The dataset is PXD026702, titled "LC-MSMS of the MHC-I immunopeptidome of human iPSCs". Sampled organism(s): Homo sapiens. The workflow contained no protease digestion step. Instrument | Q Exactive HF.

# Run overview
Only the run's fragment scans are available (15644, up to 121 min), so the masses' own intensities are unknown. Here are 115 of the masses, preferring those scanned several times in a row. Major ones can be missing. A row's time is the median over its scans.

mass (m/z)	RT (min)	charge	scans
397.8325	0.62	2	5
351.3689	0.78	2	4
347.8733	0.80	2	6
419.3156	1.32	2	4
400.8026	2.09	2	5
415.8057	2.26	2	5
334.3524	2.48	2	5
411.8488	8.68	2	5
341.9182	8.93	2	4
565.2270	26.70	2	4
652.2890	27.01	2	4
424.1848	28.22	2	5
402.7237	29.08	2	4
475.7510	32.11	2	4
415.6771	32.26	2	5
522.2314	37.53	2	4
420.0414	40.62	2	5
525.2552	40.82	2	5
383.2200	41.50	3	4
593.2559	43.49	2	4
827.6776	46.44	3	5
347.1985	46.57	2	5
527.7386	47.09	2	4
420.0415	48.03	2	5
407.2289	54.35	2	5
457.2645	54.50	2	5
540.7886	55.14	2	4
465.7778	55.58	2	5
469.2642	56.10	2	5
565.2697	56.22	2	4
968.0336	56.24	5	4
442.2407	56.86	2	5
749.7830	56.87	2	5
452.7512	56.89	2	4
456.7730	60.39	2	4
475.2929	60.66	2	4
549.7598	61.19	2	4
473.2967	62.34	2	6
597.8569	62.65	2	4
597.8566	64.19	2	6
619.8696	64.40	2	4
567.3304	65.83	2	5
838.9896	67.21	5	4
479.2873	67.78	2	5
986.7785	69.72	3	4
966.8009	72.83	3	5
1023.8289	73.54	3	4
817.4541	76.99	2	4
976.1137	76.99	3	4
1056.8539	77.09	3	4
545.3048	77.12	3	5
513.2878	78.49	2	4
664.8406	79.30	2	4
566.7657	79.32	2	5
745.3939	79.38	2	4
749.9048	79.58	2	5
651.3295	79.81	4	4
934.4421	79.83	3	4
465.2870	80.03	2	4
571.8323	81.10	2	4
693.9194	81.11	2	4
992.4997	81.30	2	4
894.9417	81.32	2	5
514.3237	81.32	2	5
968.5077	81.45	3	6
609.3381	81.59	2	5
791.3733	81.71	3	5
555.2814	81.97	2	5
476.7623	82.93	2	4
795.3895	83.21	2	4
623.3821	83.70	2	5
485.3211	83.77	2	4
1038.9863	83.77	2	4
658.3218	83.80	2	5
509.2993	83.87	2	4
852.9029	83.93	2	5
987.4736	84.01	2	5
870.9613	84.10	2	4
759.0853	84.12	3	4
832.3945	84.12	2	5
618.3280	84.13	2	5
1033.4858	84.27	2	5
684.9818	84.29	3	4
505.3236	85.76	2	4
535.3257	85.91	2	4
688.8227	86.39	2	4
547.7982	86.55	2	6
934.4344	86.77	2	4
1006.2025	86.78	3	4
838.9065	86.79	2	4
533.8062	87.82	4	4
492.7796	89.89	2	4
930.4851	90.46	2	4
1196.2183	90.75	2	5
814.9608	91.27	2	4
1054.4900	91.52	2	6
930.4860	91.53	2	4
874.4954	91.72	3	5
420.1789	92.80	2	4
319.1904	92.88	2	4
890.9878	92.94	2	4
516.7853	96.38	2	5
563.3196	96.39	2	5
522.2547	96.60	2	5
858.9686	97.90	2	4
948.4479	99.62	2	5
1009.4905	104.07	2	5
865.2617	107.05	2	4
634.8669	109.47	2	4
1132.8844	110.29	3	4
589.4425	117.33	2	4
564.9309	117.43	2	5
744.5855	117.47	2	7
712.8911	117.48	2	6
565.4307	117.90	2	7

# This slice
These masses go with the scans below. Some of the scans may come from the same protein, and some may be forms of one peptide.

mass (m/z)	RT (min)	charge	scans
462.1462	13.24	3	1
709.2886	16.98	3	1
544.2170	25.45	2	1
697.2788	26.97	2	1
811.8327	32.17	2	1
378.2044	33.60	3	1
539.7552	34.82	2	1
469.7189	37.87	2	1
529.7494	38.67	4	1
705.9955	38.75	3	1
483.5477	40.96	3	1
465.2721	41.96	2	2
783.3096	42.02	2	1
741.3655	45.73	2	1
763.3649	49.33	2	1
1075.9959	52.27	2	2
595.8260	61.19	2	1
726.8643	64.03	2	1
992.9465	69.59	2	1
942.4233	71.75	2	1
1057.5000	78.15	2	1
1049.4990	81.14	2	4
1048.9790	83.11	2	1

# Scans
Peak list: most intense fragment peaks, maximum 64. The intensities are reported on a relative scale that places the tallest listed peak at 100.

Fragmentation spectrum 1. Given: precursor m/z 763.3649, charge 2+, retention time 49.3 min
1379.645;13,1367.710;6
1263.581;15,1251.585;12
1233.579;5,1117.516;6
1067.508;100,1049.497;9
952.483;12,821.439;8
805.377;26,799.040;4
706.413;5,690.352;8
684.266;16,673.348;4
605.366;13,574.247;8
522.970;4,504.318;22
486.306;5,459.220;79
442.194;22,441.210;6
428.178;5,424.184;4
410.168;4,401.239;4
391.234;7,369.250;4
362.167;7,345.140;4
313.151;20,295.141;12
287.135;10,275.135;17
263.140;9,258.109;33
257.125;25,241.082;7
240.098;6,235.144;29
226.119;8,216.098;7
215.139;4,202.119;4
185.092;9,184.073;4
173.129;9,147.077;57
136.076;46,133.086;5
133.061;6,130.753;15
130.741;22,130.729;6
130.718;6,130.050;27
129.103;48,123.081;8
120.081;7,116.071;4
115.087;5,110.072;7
Annotation: {"y1 +Q": 147.077, "y2 +Q": 275.135, "y3 +S": 362.167, "y4 +P": 459.220, "y5 +D": 574.247, "y11": 1263.581, "b2 +YV": 263.140, "b3 +K": 391.234, "b4 +L": 504.318, "b5 +T": 605.366, "b6 +T": 706.413, "b7 +D": 821.439, "b8 +M": 952.483, "b9 +D": 1067.508, "b11 +PS": 1251.585, "b12 +Q": 1379.645, "y1-NH3": 130.050, "y2-H2O": 257.125, "y2-NH3": 258.109, "y3-NH3": 345.140, "y4-H2O": 441.210, "y4-NH3": 442.194, "b4-H2O": 486.306, "b9-H2O": 1049.497, "b11-H2O": 1233.579, "a2": 235.144, "int(PS)": 185.092, "int(LT)": 215.139, "int(SQ)": 216.098, "int(PSQ-H2O)": 295.141, "int(PSQ)": 313.151, "int(DPSQ)": 428.178, "Imm-Y": 136.076}
Proposed peptide: YVKLTTDMDPSQQ (high)
Protein: Intersectin-1 (ITSN1, Q15811)

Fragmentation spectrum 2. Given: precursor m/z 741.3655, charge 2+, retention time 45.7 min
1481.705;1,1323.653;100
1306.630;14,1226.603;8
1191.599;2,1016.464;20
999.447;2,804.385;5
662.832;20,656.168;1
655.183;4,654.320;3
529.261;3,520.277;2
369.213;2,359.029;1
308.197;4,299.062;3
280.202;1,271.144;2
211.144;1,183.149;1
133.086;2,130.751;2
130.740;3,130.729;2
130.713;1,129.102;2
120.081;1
Annotation: {"y7": 804.385, "y9 +PD": 1016.464, "y11 +PI": 1226.603, "y12 +P": 1323.653, "y9-NH3": 999.447, "y12-NH3": 1306.630, "int(PI-CO)": 183.149, "int(PI)": 211.144, "int(PPI)": 308.197, "int(PPIPD)": 520.277}
Proposed peptide: SAPPIPDSRLGEEN (fairly high)
Protein: Calcium homeostasis endoplasmic reticulum protein (CHERP, Q8IWX8)

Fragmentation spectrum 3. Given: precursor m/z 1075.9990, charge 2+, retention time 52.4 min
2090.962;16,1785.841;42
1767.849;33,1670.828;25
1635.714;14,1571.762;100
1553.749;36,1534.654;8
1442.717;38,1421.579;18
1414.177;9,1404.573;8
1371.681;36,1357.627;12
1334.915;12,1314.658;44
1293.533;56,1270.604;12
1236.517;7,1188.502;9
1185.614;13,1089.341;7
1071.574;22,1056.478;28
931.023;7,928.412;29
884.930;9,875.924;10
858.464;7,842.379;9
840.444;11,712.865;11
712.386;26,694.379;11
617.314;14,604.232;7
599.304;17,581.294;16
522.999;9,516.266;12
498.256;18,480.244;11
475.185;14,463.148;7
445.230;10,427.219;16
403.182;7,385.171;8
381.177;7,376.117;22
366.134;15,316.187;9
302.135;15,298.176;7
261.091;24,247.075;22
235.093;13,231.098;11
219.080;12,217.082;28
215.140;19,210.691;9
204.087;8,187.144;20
Annotation: {"y2 +ES": 235.093, "y3 +M": 366.134, "y11": 1236.517, "y12 +G": 1293.533, "y13 +Q": 1421.579, "y14 +L": 1534.654, "y15 +T": 1635.714, "b2 +TL": 215.140, "b3 +T": 316.187, "b4 +E": 445.230, "b5 +A": 516.266, "b6 +T": 617.314, "b8 +LQ": 858.464, "b10 +GR": 1071.574, "b11 +N": 1185.614, "b12 +E": 1314.658, "b13 +G": 1371.681, "b14 +A": 1442.717, "b15 +E": 1571.762, "b16 +V": 1670.828, "b17 +D": 1785.841, "y2-H2O": 217.082, "y4-H2O": 463.148, "y13-NH3": 1404.573, "b3-H2O": 298.176, "b4-H2O": 427.219, "b5-H2O": 498.256, "b6-H2O": 599.304, "b7-H2O": 712.386, "b8-H2O": 840.444, "b14-H2O++": 712.865, "b15-H2O": 1553.749, "b17-H2O": 1767.849, "b17-NH3++": 884.930, "a2": 187.144, "int(DM-CO)": 219.080, "int(TE)": 231.098, "int(DM)": 247.075, "int(ME)": 261.091, "int(TEA)": 302.135, "int(DME)": 376.117, "int(TEAT)": 403.182, "int(EVDM)": 475.185}
Proposed peptide: TLTEATLQGRNEGAEVDMES (high)
Protein: Uncharacterized protein C9orf40 (C9orf40, Q8IXQ3)

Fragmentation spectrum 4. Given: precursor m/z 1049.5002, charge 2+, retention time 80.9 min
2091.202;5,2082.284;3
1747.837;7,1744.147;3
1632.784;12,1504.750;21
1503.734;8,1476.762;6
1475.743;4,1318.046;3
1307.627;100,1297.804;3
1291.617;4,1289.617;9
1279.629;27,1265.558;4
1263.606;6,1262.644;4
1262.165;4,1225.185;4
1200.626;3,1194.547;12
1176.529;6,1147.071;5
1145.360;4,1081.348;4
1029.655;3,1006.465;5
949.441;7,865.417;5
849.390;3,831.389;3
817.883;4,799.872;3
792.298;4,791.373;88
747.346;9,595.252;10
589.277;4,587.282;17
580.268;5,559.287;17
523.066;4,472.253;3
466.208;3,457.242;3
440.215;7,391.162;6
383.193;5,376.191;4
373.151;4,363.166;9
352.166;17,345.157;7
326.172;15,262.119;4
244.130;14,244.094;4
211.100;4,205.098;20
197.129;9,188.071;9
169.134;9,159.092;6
Annotation: {"y1 +W": 205.098, "y2 +F": 352.166, "y4 +GG": 466.208, "y5 +E": 595.252, "y7 +PV": 791.373, "b4": 472.253, "b5 +S": 559.287, "b7 +GM": 747.346, "b9 +TT": 949.441, "b10 +G": 1006.465, "b12 +ST": 1194.547, "b13 +L": 1307.627, "b15 +PV": 1503.734, "b16 +E": 1632.784, "b12-H2O": 1176.529, "b13-H2O": 1289.617, "a13": 1279.629, "int(PV-CO)": 169.134, "int(PV)": 197.129, "int(EGG)": 244.094, "int(GGF)": 262.119, "int(PVE)": 326.172, "int(PVEG)": 383.193, "int(GMTT)": 391.162, "int(PVEGG)": 440.215, "int(PVEGGF)": 587.282, "Imm-W": 159.092}
Proposed peptide: LSDRSGMTTGSTLPVEGGFW (high)
Protein: L-xylulose reductase (DCXR, Q7Z4W1)

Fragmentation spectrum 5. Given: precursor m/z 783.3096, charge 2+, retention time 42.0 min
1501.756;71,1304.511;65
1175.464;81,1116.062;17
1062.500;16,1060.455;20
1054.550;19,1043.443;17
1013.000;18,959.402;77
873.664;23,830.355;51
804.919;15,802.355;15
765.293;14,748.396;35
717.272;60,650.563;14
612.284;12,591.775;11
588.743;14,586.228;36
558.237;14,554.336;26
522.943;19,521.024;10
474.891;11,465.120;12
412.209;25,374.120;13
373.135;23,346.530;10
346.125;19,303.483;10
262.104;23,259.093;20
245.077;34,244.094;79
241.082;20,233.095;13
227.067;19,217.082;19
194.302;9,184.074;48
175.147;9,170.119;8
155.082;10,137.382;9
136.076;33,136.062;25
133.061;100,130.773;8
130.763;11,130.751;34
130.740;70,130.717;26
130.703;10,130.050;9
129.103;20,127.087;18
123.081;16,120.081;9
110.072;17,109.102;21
Annotation: {"y1 +N": 133.061, "y2 +E": 262.104, "b2 +MT": 233.095, "b5 +DTH": 586.228, "b6 +M": 717.272, "b7 +L": 830.355, "b8 +E": 959.402, "b9 +T": 1060.455, "b10 +D": 1175.464, "b11 +E": 1304.511, "y2-H2O": 244.094, "y2-NH3": 245.077, "y3-H2O": 373.135, "y3-NH3": 374.120, "a5": 558.237, "a7": 802.355, "int(TD)": 217.082, "int(EE-H2O)": 241.082, "int(EE)": 259.093, "int(ETD)": 346.125, "Imm-H": 110.072}
Proposed peptide: MTDTHMLETDEEN (high)
Protein: DmX-like protein 1 (DMXL1, Q9Y485)

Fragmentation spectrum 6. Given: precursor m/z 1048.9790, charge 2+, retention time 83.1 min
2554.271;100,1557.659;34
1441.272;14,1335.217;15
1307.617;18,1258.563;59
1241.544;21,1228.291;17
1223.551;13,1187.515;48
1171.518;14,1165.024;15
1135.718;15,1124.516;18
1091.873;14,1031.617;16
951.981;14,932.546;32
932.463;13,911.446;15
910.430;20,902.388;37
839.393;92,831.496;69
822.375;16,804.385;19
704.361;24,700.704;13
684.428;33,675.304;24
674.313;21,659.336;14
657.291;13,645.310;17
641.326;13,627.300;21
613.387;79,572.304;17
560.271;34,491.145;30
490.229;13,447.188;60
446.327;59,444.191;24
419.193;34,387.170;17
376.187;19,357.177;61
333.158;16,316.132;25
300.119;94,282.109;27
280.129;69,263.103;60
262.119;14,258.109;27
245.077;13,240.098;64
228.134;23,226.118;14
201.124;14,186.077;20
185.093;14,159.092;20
Annotation: {"y2 +NF": 280.129, "y7": 839.393, "y8 +A": 910.430, "b2 +[Acetyl]-SQ": 258.109, "b3 +V": 357.177, "b5 +KS": 572.304, "b6 +S": 659.336, "b10": 1187.515, "b11 +A": 1258.563, "b14 +PSD": 1557.659, "y2-H2O": 262.119, "y2-NH3": 263.103, "y3-NH3": 376.187, "y7-NH3": 822.375, "b2-H2O": 240.098, "b6-H2O": 641.326, "b7-H2O": 804.385, "int(PSD-H2O)": 282.109, "int(PSD)": 300.119, "int(YDAP)": 447.188, "int(DFIN)": 490.229, "int(PSDFI)": 560.271, "int(PSDFIN)": 674.313}
Proposed peptide: [Acetyl]-SQVKSSYSYDAPSDFINF (fairly high)
Protein: Targeting protein for Xklp2 (TPX2, Q9ULW0)

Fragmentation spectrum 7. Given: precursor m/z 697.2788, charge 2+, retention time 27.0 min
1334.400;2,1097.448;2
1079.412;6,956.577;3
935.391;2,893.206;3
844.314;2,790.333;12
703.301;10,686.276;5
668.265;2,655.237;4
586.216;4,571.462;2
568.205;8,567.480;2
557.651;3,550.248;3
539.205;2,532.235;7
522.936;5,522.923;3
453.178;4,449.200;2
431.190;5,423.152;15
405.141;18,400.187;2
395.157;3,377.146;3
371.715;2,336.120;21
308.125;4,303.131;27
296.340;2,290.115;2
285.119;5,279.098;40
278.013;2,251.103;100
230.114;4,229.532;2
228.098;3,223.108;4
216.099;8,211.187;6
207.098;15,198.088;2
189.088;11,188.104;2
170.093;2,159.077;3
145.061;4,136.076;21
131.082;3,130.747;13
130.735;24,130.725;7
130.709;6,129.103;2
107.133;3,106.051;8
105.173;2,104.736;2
Annotation: {"y1 +S": 106.051, "y2 +T": 207.098, "y5 +QGG": 449.200, "y6 +T": 550.248, "b2 +DY": 279.098, "b3 +G": 336.120, "b4 +S": 423.152, "b5 +Y": 586.216, "b8 +SGN": 844.314, "y2-H2O": 189.088, "y4-H2O": 303.131, "y5-H2O": 431.190, "y6-H2O": 532.235, "y8-H2O": 703.301, "y9-H2O": 790.333, "y12-H2O": 1097.448, "b4-H2O": 405.141, "b5-H2O": 568.205, "b6-H2O": 655.237, "a2": 251.103, "a3": 308.125, "a4": 395.157, "int(GT-CO)": 131.082, "int(GS)": 145.061, "int(GT)": 159.077, "int(NT-CO)": 188.104, "int(NT-H2O)": 198.088, "int(NT)": 216.099, "int(TQ)": 230.114, "Imm-Y": 136.076}
Proposed peptide: DYGSYSGNTQGGTS (high)
Protein: Heterogeneous nuclear ribonucleoprotein U-like protein 1 (HNRNPUL1, Q9BUJ2)

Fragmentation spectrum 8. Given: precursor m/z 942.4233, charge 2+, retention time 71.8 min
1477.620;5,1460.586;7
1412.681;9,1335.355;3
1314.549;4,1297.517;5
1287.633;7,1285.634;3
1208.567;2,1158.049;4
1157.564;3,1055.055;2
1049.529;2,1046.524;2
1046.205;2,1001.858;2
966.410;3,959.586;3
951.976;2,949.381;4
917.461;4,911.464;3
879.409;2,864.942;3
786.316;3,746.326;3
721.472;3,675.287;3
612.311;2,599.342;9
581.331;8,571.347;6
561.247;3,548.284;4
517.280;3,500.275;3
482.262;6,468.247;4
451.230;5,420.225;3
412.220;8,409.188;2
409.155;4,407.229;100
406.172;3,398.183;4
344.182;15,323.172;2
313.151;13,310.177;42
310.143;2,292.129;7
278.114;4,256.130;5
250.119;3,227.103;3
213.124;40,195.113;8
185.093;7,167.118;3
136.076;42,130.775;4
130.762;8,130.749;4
Annotation: {"y2 +PP": 213.124, "y3 +P": 310.177, "y4 +P": 407.229, "b2 +YQ": 292.129, "b3 +N": 406.172, "b7": 966.410, "b10 +GQY": 1314.549, "b11 +Y": 1477.620, "y2-H2O": 195.113, "b6-NH3": 786.316, "b7-NH3": 949.381, "b10-NH3": 1297.517, "b11-NH3": 1460.586, "int(NY-CO)": 250.119, "int(NY)": 278.114, "int(NPW)": 398.183, "int(PWNY)": 561.247, "int(PWNYGQ)": 746.326, "Imm-Y": 136.076}
Proposed peptide: YQNPWNYGQYYPPPP (high)
Protein: Pre-mRNA-processing factor 39 (PRPF39, Q86UA1)

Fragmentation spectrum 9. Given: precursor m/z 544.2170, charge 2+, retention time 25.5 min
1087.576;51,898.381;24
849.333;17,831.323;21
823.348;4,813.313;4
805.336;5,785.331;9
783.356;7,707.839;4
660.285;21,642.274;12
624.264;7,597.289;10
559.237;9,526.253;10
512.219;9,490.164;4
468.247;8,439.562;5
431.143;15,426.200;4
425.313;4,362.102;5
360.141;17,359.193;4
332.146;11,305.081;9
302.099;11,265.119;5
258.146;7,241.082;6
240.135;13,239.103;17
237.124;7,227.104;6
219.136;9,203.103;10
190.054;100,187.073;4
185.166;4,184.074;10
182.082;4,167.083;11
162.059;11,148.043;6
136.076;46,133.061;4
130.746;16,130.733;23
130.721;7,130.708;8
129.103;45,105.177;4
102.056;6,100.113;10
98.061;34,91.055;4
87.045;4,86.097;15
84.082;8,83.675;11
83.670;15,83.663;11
Annotation: {"y2 +YG": 239.103, "y4 +KT": 468.247, "y5 +E": 597.289, "y7 +GE": 783.356, "y8 +D": 898.381, "b1 +[Acetyl]-M[Oxidation]": 190.054, "b2 +D": 305.081, "b3 +G": 362.102, "b7": 849.333, "b2-CH4SO": 241.082, "b7-CH4SO": 785.331, "b7-H2O": 831.323, "a1": 162.059, "prec-CH4SO++": 512.219, "int(DGE)": 302.099, "int(EKT)": 359.193, "int(DGEE)": 431.143, "Imm-K-NH3": 84.082, "Imm-E": 102.056, "Imm-Y": 136.076}
Proposed peptide: [Acetyl]-M[Oxidation]DGEEKTYG (high)
Protein: Elongin-C (ELOC, Q15369)

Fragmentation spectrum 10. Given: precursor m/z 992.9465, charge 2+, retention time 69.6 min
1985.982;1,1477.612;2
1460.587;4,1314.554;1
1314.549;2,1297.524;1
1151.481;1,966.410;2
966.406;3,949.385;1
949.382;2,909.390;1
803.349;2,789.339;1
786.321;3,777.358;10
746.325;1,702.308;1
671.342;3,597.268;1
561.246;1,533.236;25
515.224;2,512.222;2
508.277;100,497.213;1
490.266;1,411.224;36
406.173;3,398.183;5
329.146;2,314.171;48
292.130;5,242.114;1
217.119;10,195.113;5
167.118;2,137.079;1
Relative to scan 8, the neutral mass is about 101.05 Da heavier. Recurring here: scan 8's b2, b3, b7, b10 and b11. Moved by the same mass: scan 8's y2 to 314.171 (y3 here), y3 to 411.224 (y4 here), y4 to 508.277 (y5 here).
Annotation: {"y2 +PT": 217.119, "y3 +P": 314.171, "y4 +P": 411.224, "y5 +P": 508.277, "y6 +Y": 671.342, "b2 +YQ": 292.130, "b3 +N": 406.173, "b6 +PWN": 803.349, "b7 +Y": 966.410, "b9 +GQ": 1151.481, "b10 +Y": 1314.554, "b11 +Y": 1477.612, "y5-H2O": 490.266, "b6-NH3": 786.321, "b7-NH3": 949.385, "b10-NH3": 1297.524, "b11-NH3": 1460.587, "int(PP-CO)": 167.118, "int(PP)": 195.113, "int(NPW)": 398.183, "int(NPWN)": 512.222, "int(PWNY)": 561.246, "int(PWNYGQ)": 746.325}
Proposed peptide: YQNPWNYGQYYPPPPT (high)
Protein: Pre-mRNA-processing factor 39 (PRPF39, Q86UA1)

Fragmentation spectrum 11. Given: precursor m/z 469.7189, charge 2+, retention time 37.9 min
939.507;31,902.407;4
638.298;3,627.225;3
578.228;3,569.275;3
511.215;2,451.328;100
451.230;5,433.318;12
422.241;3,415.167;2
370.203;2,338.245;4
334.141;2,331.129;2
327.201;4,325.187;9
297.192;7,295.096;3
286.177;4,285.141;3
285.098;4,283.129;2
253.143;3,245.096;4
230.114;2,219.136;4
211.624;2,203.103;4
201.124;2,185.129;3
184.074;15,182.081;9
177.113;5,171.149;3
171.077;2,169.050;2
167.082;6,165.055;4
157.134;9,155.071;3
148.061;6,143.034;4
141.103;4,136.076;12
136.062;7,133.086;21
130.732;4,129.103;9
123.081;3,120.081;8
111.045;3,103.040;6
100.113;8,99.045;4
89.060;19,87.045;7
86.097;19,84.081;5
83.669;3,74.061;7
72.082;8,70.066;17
Annotation: {"y1 +Y": 182.081, "y2 +T": 283.129, "b4": 325.187, "b5 +P": 422.241, "b6 +M[Oxidation]": 569.275, "b7-H2O": 638.298, "a2": 141.103, "a4": 297.192, "Imm-P": 70.066, "Imm-V": 72.082, "Imm-T": 74.061, "Imm-Y": 136.076}
Proposed peptide: PAGVPM[Oxidation]STY (fairly high)
Protein: Ubiquinol-cytochrome c reductase complex assembly factor 6 (UQCC6, Q69YU5)

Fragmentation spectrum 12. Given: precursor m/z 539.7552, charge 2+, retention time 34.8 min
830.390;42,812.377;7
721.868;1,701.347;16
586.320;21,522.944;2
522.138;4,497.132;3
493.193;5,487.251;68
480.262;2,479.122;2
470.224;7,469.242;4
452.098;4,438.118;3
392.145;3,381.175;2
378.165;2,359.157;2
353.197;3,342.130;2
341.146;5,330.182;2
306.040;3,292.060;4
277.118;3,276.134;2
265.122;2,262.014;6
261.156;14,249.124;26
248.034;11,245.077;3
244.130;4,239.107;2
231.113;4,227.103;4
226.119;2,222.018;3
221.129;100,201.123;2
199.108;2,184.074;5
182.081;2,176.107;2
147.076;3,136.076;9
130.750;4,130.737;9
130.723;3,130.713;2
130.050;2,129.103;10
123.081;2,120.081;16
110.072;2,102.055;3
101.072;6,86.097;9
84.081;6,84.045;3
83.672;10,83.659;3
Annotation: {"y2 +NK": 261.156, "y4 +PE": 487.251, "y4++": 244.130, "y5 +V": 586.320, "y6 +D": 701.347, "y7 +E": 830.390, "b2 +TF": 249.124, "b3 +E": 378.165, "b4 +D": 493.193, "y1-H2O": 129.103, "y4-H2O": 469.242, "y4-NH3": 470.224, "y7-H2O": 812.377, "b2-H2O": 231.113, "a2": 221.129, "int(PE-CO)": 199.108, "int(PE)": 227.103, "int(ED)": 245.077, "int(FE)": 277.118, "int(PEN)": 341.146, "int(FED)": 392.145, "Imm-E-H2O": 84.045, "Imm-K-NH3": 84.081, "Imm-E": 102.055, "Imm-F": 120.081}
Proposed peptide: TFEDVPENK (high)
Protein: Zinc finger and SCAN domain-containing protein 10 (ZSCAN10, Q96SZ4)

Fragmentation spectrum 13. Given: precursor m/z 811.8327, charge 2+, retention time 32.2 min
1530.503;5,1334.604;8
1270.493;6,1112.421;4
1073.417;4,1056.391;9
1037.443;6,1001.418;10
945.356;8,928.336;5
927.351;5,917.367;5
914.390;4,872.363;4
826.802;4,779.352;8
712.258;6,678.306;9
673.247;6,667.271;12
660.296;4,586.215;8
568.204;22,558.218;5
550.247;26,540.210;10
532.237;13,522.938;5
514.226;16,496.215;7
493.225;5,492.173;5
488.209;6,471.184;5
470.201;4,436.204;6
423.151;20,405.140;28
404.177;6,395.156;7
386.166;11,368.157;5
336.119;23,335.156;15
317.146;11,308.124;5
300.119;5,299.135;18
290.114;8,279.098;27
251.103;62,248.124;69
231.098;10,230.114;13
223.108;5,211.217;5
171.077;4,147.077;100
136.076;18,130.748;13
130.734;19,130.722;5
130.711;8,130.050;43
Against scan 7, this peptide measures about 229.11 Da heavier. Recurring here: that scan's b2, b3, b4 and b5. Shifted by that mass: that scan's b8 to 1073.417 (b10 here), y1 to 335.156 (y3 here), y2 to 436.204 (y4 here), y5 to 678.306 (y7 here), y6 to 779.352 (y8 here).
Annotation: {"y1 +Q": 147.077, "y2 +T": 248.124, "y3 +S": 335.156, "y4 +T": 436.204, "y5 +G": 493.225, "y6 +G": 550.247, "y7 +Q": 678.306, "y8 +T": 779.352, "y11 +SGN": 1037.443, "b2 +DY": 279.098, "b3 +G": 336.119, "b4 +S": 423.151, "b5 +Y": 586.215, "b6 +S": 673.247, "b9 +GNT": 945.356, "b10 +Q": 1073.417, "y1-NH3": 130.050, "y2-H2O": 230.114, "y2-NH3": 231.098, "y3-H2O": 317.146, "y6-H2O": 532.237, "y7-H2O": 660.296, "b4-H2O": 405.140, "b5-H2O": 568.204, "b7-H2O": 712.258, "b9-H2O": 927.351, "b9-NH3": 928.336, "b10-NH3": 1056.391, "b11-H2O": 1112.421, "b13-H2O": 1270.493, "a2": 251.103, "a3": 308.124, "a4": 395.156, "a5": 558.218, "a9": 917.367, "int(YGSY)": 471.184, "Imm-Y": 136.076}
Proposed peptide: DYGSYSGNTQGGTSTQ (high)
Protein: Heterogeneous nuclear ribonucleoprotein U-like protein 1 (HNRNPUL1, Q9BUJ2)

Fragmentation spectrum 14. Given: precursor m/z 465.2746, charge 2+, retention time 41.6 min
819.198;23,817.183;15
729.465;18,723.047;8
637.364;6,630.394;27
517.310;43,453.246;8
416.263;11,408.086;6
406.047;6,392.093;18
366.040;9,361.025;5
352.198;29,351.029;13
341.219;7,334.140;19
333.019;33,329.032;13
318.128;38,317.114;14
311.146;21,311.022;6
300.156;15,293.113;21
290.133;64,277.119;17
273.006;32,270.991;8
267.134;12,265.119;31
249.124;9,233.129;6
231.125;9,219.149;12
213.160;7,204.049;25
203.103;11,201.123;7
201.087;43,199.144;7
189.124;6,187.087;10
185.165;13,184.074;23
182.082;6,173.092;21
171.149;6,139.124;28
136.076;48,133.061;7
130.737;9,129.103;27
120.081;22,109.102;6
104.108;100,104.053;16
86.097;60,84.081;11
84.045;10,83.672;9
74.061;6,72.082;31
Annotation: {"y4": 416.263, "y5 +T": 517.310, "y6 +I": 630.394, "y7 +V": 729.465, "b2 +AE": 201.087, "b3 +V": 300.156, "a2": 173.092, "Imm-V": 72.082, "Imm-T": 74.061, "Imm-E-H2O": 84.045, "Imm-L/I": 86.097}
Proposed peptide: AEVITAAVR (fairly high)
Protein: A-kinase anchor protein 8 (AKAP8, O43823)

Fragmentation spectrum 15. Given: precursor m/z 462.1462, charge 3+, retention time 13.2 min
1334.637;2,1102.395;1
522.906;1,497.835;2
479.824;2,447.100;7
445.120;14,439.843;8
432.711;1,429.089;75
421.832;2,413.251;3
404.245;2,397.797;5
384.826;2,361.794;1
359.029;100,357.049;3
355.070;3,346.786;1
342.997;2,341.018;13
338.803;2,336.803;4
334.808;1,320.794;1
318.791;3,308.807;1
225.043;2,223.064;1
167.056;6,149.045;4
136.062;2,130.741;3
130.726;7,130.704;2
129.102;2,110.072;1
Annotation: none
Proposed peptide: unidentified

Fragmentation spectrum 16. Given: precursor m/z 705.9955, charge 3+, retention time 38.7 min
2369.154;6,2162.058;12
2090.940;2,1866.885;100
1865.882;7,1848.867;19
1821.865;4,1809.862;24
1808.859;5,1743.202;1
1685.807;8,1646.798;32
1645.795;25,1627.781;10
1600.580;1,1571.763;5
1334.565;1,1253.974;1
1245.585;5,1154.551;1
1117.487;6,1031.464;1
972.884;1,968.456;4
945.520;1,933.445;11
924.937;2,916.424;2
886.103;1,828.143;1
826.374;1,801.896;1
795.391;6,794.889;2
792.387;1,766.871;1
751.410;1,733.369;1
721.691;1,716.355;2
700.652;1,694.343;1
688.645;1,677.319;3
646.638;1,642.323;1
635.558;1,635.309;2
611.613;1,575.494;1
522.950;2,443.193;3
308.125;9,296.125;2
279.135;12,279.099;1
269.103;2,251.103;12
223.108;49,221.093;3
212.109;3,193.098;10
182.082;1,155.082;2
Annotation: {"y1 +Y": 182.082, "y2 +N": 296.125, "y9": 1117.487, "y10 +K": 1245.585, "y14++": 794.889, "y15 +G": 1645.795, "y16 +Y": 1808.859, "y17 +G": 1865.882, "y17++": 933.445, "b2 +SY": 251.103, "b3 +G": 308.125, "y2-NH3": 279.099, "y15-H2O": 1627.781, "y17-NH3": 1848.867, "y17-NH3++": 924.937, "a2": 223.108, "y15 iso1": 1646.798}
Proposed peptide: SYGYGGTGKKSTNSRFENY (fairly high)
Protein: Heterogeneous nuclear ribonucleoprotein U-like protein 1 (HNRNPUL1, Q9BUJ2)

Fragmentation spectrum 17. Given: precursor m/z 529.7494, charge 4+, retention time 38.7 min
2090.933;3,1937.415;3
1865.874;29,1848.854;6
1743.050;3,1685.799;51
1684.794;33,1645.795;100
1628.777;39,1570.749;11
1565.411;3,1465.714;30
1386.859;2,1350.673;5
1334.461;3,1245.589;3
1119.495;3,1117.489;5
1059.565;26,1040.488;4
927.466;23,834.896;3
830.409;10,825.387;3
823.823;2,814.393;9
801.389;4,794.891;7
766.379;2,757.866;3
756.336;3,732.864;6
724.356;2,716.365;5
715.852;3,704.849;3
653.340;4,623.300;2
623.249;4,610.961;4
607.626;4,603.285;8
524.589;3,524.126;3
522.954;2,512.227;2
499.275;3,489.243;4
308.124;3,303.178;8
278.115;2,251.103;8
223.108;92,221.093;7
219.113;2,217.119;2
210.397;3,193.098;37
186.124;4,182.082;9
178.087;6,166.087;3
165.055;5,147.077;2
Same neutral mass as scan 16, at another charge and at about the same time. The peaks in common include scan 16's b2, b3, y1, y9, y10, y14++, y15 and y17.
Annotation: {"y1 +Y": 182.082, "y9": 1117.489, "y10 +K": 1245.589, "y10++": 623.300, "y12++ +GK": 715.852, "y13++ +T": 766.379, "y14++ +G": 794.891, "y15 +G": 1645.795, "y17 +GY": 1865.874, "b2 +SY": 251.103, "b3 +G": 308.124, "b17+++": 607.626, "y2-H2O": 278.115, "y13-NH3++": 757.866, "y15-NH3": 1628.777, "y15-H2O++": 814.393, "y17-NH3": 1848.854, "a2": 223.108, "int(GK)": 186.124, "int(YG-CO)": 193.098, "int(YG)": 221.093}
Proposed peptide: SYGYGGTGKKSTNSRFENY (high)
Protein: Heterogeneous nuclear ribonucleoprotein U-like protein 1 (HNRNPUL1, Q9BUJ2)

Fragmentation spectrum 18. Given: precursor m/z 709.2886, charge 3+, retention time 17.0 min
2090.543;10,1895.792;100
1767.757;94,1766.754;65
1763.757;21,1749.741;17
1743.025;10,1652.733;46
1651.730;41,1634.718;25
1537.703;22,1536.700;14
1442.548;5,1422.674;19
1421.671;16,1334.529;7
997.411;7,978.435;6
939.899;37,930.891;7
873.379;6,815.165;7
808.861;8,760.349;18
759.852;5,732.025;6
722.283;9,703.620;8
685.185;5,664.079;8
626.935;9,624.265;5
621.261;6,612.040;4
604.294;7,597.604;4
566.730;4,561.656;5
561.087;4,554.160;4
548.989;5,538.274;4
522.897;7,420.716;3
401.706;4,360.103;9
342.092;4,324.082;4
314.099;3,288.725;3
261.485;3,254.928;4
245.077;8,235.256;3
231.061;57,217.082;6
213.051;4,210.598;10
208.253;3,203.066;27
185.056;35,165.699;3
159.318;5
Annotation: {"y6": 722.283, "y8 +KQ": 978.435, "y10++ +TK": 604.294, "y12 +VD": 1421.671, "y13 +D": 1536.700, "y14 +D": 1651.730, "y15 +D": 1766.754, "y16 +E": 1895.792, "b2 +DD": 231.061, "b3 +E": 360.103, "y13-H2O++": 759.852, "y15-NH3": 1749.741, "y16-NH3++": 939.899, "y17-NH3++": 997.411, "b2-H2O": 213.051, "b3-H2O": 342.092, "b16-NH3++": 930.891, "a2": 203.066, "prec-NH3+++": 703.620, "int(DT)": 217.082, "int(DE)": 245.077, "y12 iso1": 1422.674, "y13 iso1": 1537.703, "y14 iso1": 1652.733, "y15 iso1": 1767.757}
Proposed peptide: DDEDDDVDTKKQKTDEDD (fairly high)
Protein: Prothymosin alpha (PTMA, P06454)

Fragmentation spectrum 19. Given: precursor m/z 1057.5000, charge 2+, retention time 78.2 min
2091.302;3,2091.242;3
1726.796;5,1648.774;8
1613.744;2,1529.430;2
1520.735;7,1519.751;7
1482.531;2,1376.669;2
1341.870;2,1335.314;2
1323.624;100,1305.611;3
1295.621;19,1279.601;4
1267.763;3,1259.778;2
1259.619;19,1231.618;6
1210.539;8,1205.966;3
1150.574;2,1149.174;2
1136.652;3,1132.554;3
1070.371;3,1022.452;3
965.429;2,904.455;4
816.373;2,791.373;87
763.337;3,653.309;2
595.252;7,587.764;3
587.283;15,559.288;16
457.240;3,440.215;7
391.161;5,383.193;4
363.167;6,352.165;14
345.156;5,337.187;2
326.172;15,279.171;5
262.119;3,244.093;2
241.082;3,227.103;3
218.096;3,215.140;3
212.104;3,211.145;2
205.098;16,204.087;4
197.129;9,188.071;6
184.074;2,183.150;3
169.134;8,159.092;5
Against scan 4, this peptide measures about 16.00 Da heavier. Shared peaks include scan 4's b5, y1, y2, y5 and y7. Moved by the same mass: that scan's b7 to 763.337, b9 to 965.429, b10 to 1022.452, b12 to 1210.539, b13 to 1323.624.
Annotation: {"y1 +W": 205.098, "y2 +F": 352.165, "y5 +EGG": 595.252, "y7 +PV": 791.373, "y8 +L": 904.455, "b5": 559.288, "b7 +GM[Oxidation]": 763.337, "b9 +TT": 965.429, "b10 +G": 1022.452, "b12 +ST": 1210.539, "b13 +L": 1323.624, "b15 +PV": 1519.751, "b16 +E": 1648.774, "b13-CH4SO": 1259.619, "b13-H2O": 1305.611, "b13-H2O++": 653.309, "b16-NH3++": 816.373, "a13": 1295.621, "int(PV-CO)": 169.134, "int(LP-CO)": 183.150, "int(PV)": 197.129, "int(LP)": 211.145, "int(TL)": 215.140, "int(EGG)": 244.093, "int(GGF)": 262.119, "int(PVE)": 326.172, "int(PVEG)": 383.193, "int(EGGF)": 391.161, "int(PVEGG)": 440.215, "int(PVEGGF)": 587.283, "Imm-W": 159.092}
Proposed peptide: LSDRSGM[Oxidation]TTGSTLPVEGGFW (high)
Protein: L-xylulose reductase (DCXR, Q7Z4W1)

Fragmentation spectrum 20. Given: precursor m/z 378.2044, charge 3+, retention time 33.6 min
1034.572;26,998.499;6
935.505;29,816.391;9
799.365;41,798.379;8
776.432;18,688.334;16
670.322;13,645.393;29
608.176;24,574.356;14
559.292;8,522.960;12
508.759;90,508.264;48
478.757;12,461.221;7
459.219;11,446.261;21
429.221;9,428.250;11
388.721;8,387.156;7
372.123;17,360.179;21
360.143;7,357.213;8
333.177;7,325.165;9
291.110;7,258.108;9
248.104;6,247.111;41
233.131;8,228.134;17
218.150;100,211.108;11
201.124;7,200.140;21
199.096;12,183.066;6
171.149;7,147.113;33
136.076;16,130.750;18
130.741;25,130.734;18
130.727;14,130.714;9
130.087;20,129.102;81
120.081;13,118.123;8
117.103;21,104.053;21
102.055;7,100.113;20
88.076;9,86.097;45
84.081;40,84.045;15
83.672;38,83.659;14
Annotation: {"y1 +K": 147.113, "y2 +A": 218.150, "y3 +D": 333.177, "y4 +L": 446.261, "y5 +K": 574.356, "y6 +A": 645.393, "y7 +M": 776.432, "y7++": 388.721, "b2 +VQ": 228.134, "y1-H2O": 129.102, "y1-NH3": 130.087, "y2-NH3": 201.124, "y4-H2O": 428.250, "y9-H2O++": 508.264, "y9-NH3++": 508.759, "b2-NH3": 211.108, "b6-NH3": 670.322, "a2": 200.140, "int(QE)": 258.108, "int(KLD)": 357.213, "Imm-E-H2O": 84.045, "Imm-K-NH3": 84.081, "Imm-L/I": 86.097, "Imm-E": 102.055, "Imm-M": 104.053}
Proposed peptide: VQEMAKLDAK (high)
Protein: Core histone macro-H2A.2 (MACROH2A2, Q9P0M6)

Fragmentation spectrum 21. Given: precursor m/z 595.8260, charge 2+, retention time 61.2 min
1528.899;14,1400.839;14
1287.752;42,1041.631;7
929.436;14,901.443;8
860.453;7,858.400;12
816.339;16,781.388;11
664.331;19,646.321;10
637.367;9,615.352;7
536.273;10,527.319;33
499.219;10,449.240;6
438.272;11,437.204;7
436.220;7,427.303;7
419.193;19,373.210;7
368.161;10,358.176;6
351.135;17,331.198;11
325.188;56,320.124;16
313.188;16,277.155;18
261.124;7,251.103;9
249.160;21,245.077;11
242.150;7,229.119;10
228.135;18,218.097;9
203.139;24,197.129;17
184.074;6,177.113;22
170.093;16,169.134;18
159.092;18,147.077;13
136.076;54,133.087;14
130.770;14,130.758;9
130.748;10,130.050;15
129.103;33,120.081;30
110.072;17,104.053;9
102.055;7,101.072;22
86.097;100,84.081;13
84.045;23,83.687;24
Annotation: {"y2 +LA": 203.139, "y3 +Q": 331.198, "y5 +PV": 527.319, "b2 +YS": 251.103, "b4 +SV": 437.204, "b5 +V": 536.273, "b6 +Q": 664.331, "b8 +PV": 860.453, "y3-H2O": 313.188, "b3-H2O": 320.124, "b4-H2O": 419.193, "b6-H2O": 646.321, "int(VQP)": 325.188, "int(SSVV)": 373.210, "int(PVQL)": 438.272, "Imm-Q-NH3": 84.045, "Imm-L/I": 86.097, "Imm-Q": 101.072, "Imm-Y": 136.076}
Proposed peptide: YSSVVQPVQLA (high)
Protein: Calcium homeostasis endoplasmic reticulum protein (CHERP, Q8IWX8)

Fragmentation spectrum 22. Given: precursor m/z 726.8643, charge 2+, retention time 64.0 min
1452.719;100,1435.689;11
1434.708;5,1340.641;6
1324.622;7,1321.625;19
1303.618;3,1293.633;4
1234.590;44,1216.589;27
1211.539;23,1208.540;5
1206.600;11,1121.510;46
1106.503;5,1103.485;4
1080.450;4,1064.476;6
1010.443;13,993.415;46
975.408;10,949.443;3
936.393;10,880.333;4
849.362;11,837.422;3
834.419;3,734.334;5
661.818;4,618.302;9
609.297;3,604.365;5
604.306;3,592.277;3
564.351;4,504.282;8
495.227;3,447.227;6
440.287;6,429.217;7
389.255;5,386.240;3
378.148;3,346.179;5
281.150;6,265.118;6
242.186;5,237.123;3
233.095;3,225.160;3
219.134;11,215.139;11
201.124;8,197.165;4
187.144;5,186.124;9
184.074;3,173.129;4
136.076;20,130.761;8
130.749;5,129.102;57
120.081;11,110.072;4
Annotation: {"y2 +SL": 219.134, "y6": 604.365, "y8 +DD": 834.419, "y9 +D": 949.443, "y10 +D": 1064.476, "y11 +F": 1211.539, "y12 +L": 1324.622, "b2 +KL": 242.186, "b3 +F": 389.255, "b4 +D": 504.282, "b6 +DD": 734.334, "b7 +D": 849.362, "b8 +S": 936.393, "b9 +G": 993.415, "b10 +K": 1121.510, "b11 +I": 1234.590, "b12 +S": 1321.625, "y2-H2O": 201.124, "b2-NH3": 225.160, "b9-H2O": 975.408, "b11-H2O": 1216.589, "b12-H2O": 1303.618, "a11": 1206.600, "a12": 1293.633, "prec": 1452.719, "int(GK)": 186.124, "int(SGKI)": 386.240, "Imm-F": 120.081}
Proposed peptide: KLFDDDDSGKISL (high)
Protein: Centrin-3 (CETN3, O15182)

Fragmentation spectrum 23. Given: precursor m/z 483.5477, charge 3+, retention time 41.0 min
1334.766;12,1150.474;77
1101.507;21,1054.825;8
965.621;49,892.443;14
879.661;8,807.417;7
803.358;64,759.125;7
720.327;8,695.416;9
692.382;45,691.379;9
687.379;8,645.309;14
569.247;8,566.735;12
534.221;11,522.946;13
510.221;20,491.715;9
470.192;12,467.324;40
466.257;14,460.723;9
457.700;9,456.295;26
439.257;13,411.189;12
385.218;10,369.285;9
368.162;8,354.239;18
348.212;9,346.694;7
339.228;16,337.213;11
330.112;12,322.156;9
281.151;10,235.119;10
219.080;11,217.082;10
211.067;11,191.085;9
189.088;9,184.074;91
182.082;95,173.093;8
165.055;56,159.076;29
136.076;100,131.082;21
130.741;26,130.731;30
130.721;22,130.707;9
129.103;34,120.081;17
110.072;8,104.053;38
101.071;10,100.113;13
Annotation: {"y1 +Y": 182.082, "y2 +V": 281.151, "y10": 1101.507, "b2 +MS": 219.080, "b8++": 470.192, "b10++ +AG": 534.221, "b3-H2O": 330.112, "b11-H2O": 1150.474, "a2": 191.085, "Imm-M": 104.053, "Imm-H": 110.072, "Imm-Y": 136.076}
Proposed peptide: MSEPHYGHAGTVY (high)
Protein: Kelch-like protein 9 (KLHL9, Q9P2J3) (or a close relative)

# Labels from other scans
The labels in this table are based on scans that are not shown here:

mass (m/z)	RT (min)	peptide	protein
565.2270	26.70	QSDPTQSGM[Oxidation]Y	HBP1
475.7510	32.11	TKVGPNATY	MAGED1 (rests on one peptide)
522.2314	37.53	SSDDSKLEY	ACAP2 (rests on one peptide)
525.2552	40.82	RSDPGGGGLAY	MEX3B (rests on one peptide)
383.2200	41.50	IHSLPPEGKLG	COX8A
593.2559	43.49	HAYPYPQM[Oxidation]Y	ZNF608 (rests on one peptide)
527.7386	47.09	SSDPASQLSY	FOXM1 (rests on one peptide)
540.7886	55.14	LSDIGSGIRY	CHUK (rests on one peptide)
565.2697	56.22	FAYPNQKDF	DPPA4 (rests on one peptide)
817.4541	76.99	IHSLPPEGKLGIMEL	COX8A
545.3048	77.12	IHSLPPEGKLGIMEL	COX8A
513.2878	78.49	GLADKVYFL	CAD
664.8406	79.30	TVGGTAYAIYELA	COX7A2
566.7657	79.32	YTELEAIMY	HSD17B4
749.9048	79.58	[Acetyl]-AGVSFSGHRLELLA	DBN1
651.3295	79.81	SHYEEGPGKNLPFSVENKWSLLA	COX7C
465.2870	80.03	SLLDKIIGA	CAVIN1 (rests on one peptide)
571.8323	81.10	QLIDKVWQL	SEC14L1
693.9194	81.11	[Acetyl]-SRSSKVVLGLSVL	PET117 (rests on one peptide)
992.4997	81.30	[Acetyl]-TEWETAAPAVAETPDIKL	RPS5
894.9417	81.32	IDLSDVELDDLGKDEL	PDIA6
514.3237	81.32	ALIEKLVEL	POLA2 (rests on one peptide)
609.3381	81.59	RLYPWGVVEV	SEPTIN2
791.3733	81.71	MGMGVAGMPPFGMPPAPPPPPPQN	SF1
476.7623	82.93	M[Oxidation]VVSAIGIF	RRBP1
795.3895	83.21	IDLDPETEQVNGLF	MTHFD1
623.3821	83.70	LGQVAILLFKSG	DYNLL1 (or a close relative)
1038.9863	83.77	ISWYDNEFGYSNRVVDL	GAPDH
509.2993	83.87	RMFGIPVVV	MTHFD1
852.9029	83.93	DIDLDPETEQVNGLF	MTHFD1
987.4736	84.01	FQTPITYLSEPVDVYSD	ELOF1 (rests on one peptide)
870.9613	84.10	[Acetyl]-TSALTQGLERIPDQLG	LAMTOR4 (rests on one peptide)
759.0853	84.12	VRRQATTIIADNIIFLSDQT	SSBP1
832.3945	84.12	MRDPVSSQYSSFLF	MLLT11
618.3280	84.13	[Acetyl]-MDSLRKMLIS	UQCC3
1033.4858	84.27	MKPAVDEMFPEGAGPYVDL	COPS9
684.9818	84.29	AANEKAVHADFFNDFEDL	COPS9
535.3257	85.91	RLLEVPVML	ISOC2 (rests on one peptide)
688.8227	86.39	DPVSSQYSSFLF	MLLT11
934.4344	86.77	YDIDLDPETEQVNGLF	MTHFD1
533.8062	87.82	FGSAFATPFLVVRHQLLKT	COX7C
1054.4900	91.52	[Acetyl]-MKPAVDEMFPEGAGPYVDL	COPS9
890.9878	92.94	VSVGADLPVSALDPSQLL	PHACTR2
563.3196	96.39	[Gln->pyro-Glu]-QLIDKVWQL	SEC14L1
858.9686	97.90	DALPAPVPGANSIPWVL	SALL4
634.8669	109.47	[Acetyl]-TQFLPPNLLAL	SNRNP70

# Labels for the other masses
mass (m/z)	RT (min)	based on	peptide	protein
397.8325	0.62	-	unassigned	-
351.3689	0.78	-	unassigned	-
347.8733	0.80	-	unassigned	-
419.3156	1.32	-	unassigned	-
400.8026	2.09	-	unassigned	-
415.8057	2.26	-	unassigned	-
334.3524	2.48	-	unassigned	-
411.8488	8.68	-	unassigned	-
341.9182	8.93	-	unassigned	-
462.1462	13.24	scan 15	unassigned	-
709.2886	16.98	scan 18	DDEDDDVDTKKQKTDEDD	PTMA
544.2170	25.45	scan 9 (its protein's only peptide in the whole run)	[Acetyl]-M[Oxidation]DGEEKTYG	ELOC (rests on one peptide)
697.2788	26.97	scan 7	DYGSYSGNTQGGTS	HNRNPUL1
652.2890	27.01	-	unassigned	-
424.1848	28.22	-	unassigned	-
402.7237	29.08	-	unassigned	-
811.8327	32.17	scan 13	DYGSYSGNTQGGTSTQ	HNRNPUL1
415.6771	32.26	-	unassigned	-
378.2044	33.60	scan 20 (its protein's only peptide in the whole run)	VQEMAKLDAK	MACROH2A2 (rests on one peptide)
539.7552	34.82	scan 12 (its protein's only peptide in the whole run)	TFEDVPENK	ZSCAN10 (rests on one peptide)
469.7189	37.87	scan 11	PAGVPM[Oxidation]STY	UQCC6
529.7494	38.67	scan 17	SYGYGGTGKKSTNSRFENY	HNRNPUL1
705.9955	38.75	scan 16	SYGYGGTGKKSTNSRFENY	HNRNPUL1
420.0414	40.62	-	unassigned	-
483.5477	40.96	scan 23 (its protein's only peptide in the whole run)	MSEPHYGHAGTVY	KLHL9 (or a close relative) (rests on one peptide)
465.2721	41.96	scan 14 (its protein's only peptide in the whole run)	AEVITAAVR	AKAP8 (rests on one peptide)
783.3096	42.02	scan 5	MTDTHMLETDEEN	DMXL1
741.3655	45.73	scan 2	SAPPIPDSRLGEEN	CHERP
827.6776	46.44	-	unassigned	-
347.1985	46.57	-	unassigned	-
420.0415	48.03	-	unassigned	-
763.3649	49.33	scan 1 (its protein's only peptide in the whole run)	YVKLTTDMDPSQQ	ITSN1 (rests on one peptide)
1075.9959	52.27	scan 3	TLTEATLQGRNEGAEVDMES	C9orf40
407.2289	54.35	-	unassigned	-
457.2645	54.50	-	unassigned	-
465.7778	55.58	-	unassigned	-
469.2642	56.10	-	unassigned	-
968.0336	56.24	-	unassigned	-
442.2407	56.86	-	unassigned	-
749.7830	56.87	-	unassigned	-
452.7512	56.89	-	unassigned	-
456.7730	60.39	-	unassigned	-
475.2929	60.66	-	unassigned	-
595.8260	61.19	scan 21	YSSVVQPVQLA	CHERP
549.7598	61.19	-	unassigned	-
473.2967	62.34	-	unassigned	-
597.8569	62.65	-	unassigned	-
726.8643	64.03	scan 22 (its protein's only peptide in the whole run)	KLFDDDDSGKISL	CETN3 (rests on one peptide)
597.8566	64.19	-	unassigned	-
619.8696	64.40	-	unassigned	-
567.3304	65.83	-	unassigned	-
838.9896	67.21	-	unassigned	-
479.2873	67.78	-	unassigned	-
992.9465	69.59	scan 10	YQNPWNYGQYYPPPPT	PRPF39
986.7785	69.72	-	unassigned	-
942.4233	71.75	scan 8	YQNPWNYGQYYPPPP	PRPF39
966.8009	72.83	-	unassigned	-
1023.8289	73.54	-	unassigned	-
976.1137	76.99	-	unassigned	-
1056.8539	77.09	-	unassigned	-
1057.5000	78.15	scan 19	LSDRSGM[Oxidation]TTGSTLPVEGGFW	DCXR
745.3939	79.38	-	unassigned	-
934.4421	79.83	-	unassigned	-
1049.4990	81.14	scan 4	LSDRSGMTTGSTLPVEGGFW	DCXR
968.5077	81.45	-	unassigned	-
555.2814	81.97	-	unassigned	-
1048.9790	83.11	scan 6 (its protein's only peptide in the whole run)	[Acetyl]-SQVKSSYSYDAPSDFINF	TPX2 (rests on one peptide)
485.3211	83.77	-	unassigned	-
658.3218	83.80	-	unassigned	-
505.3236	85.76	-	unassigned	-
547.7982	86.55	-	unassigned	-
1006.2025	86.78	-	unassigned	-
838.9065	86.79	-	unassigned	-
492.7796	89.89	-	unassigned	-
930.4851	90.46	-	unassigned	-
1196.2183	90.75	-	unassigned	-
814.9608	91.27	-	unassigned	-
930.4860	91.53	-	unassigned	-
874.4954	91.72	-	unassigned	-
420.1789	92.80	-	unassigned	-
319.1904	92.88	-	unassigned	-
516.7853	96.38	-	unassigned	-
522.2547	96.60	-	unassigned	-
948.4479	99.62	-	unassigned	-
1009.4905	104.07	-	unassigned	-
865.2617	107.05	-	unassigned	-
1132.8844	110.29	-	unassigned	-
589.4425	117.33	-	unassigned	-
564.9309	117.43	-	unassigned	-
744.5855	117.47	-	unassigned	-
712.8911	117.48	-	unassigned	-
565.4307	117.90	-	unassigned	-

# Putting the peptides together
- Scans 2 and 21: 2 peptides of Calcium homeostasis endoplasmic reticulum protein (CHERP, Q8IWX8). These scans cover residues 299-309 and 830-843 of its 916 residues.
- Scans 7, 13, 16 and 17: 3 peptides of Heterogeneous nuclear ribonucleoprotein U-like protein 1 (HNRNPUL1, Q9BUJ2). These scans cover residues 301-319 and 841-856 of its 856 residues.
- Scans 8 and 10: 2 peptides of Pre-mRNA-processing factor 39 (PRPF39, Q86UA1). These scans cover residues 654-669 of its 669 residues.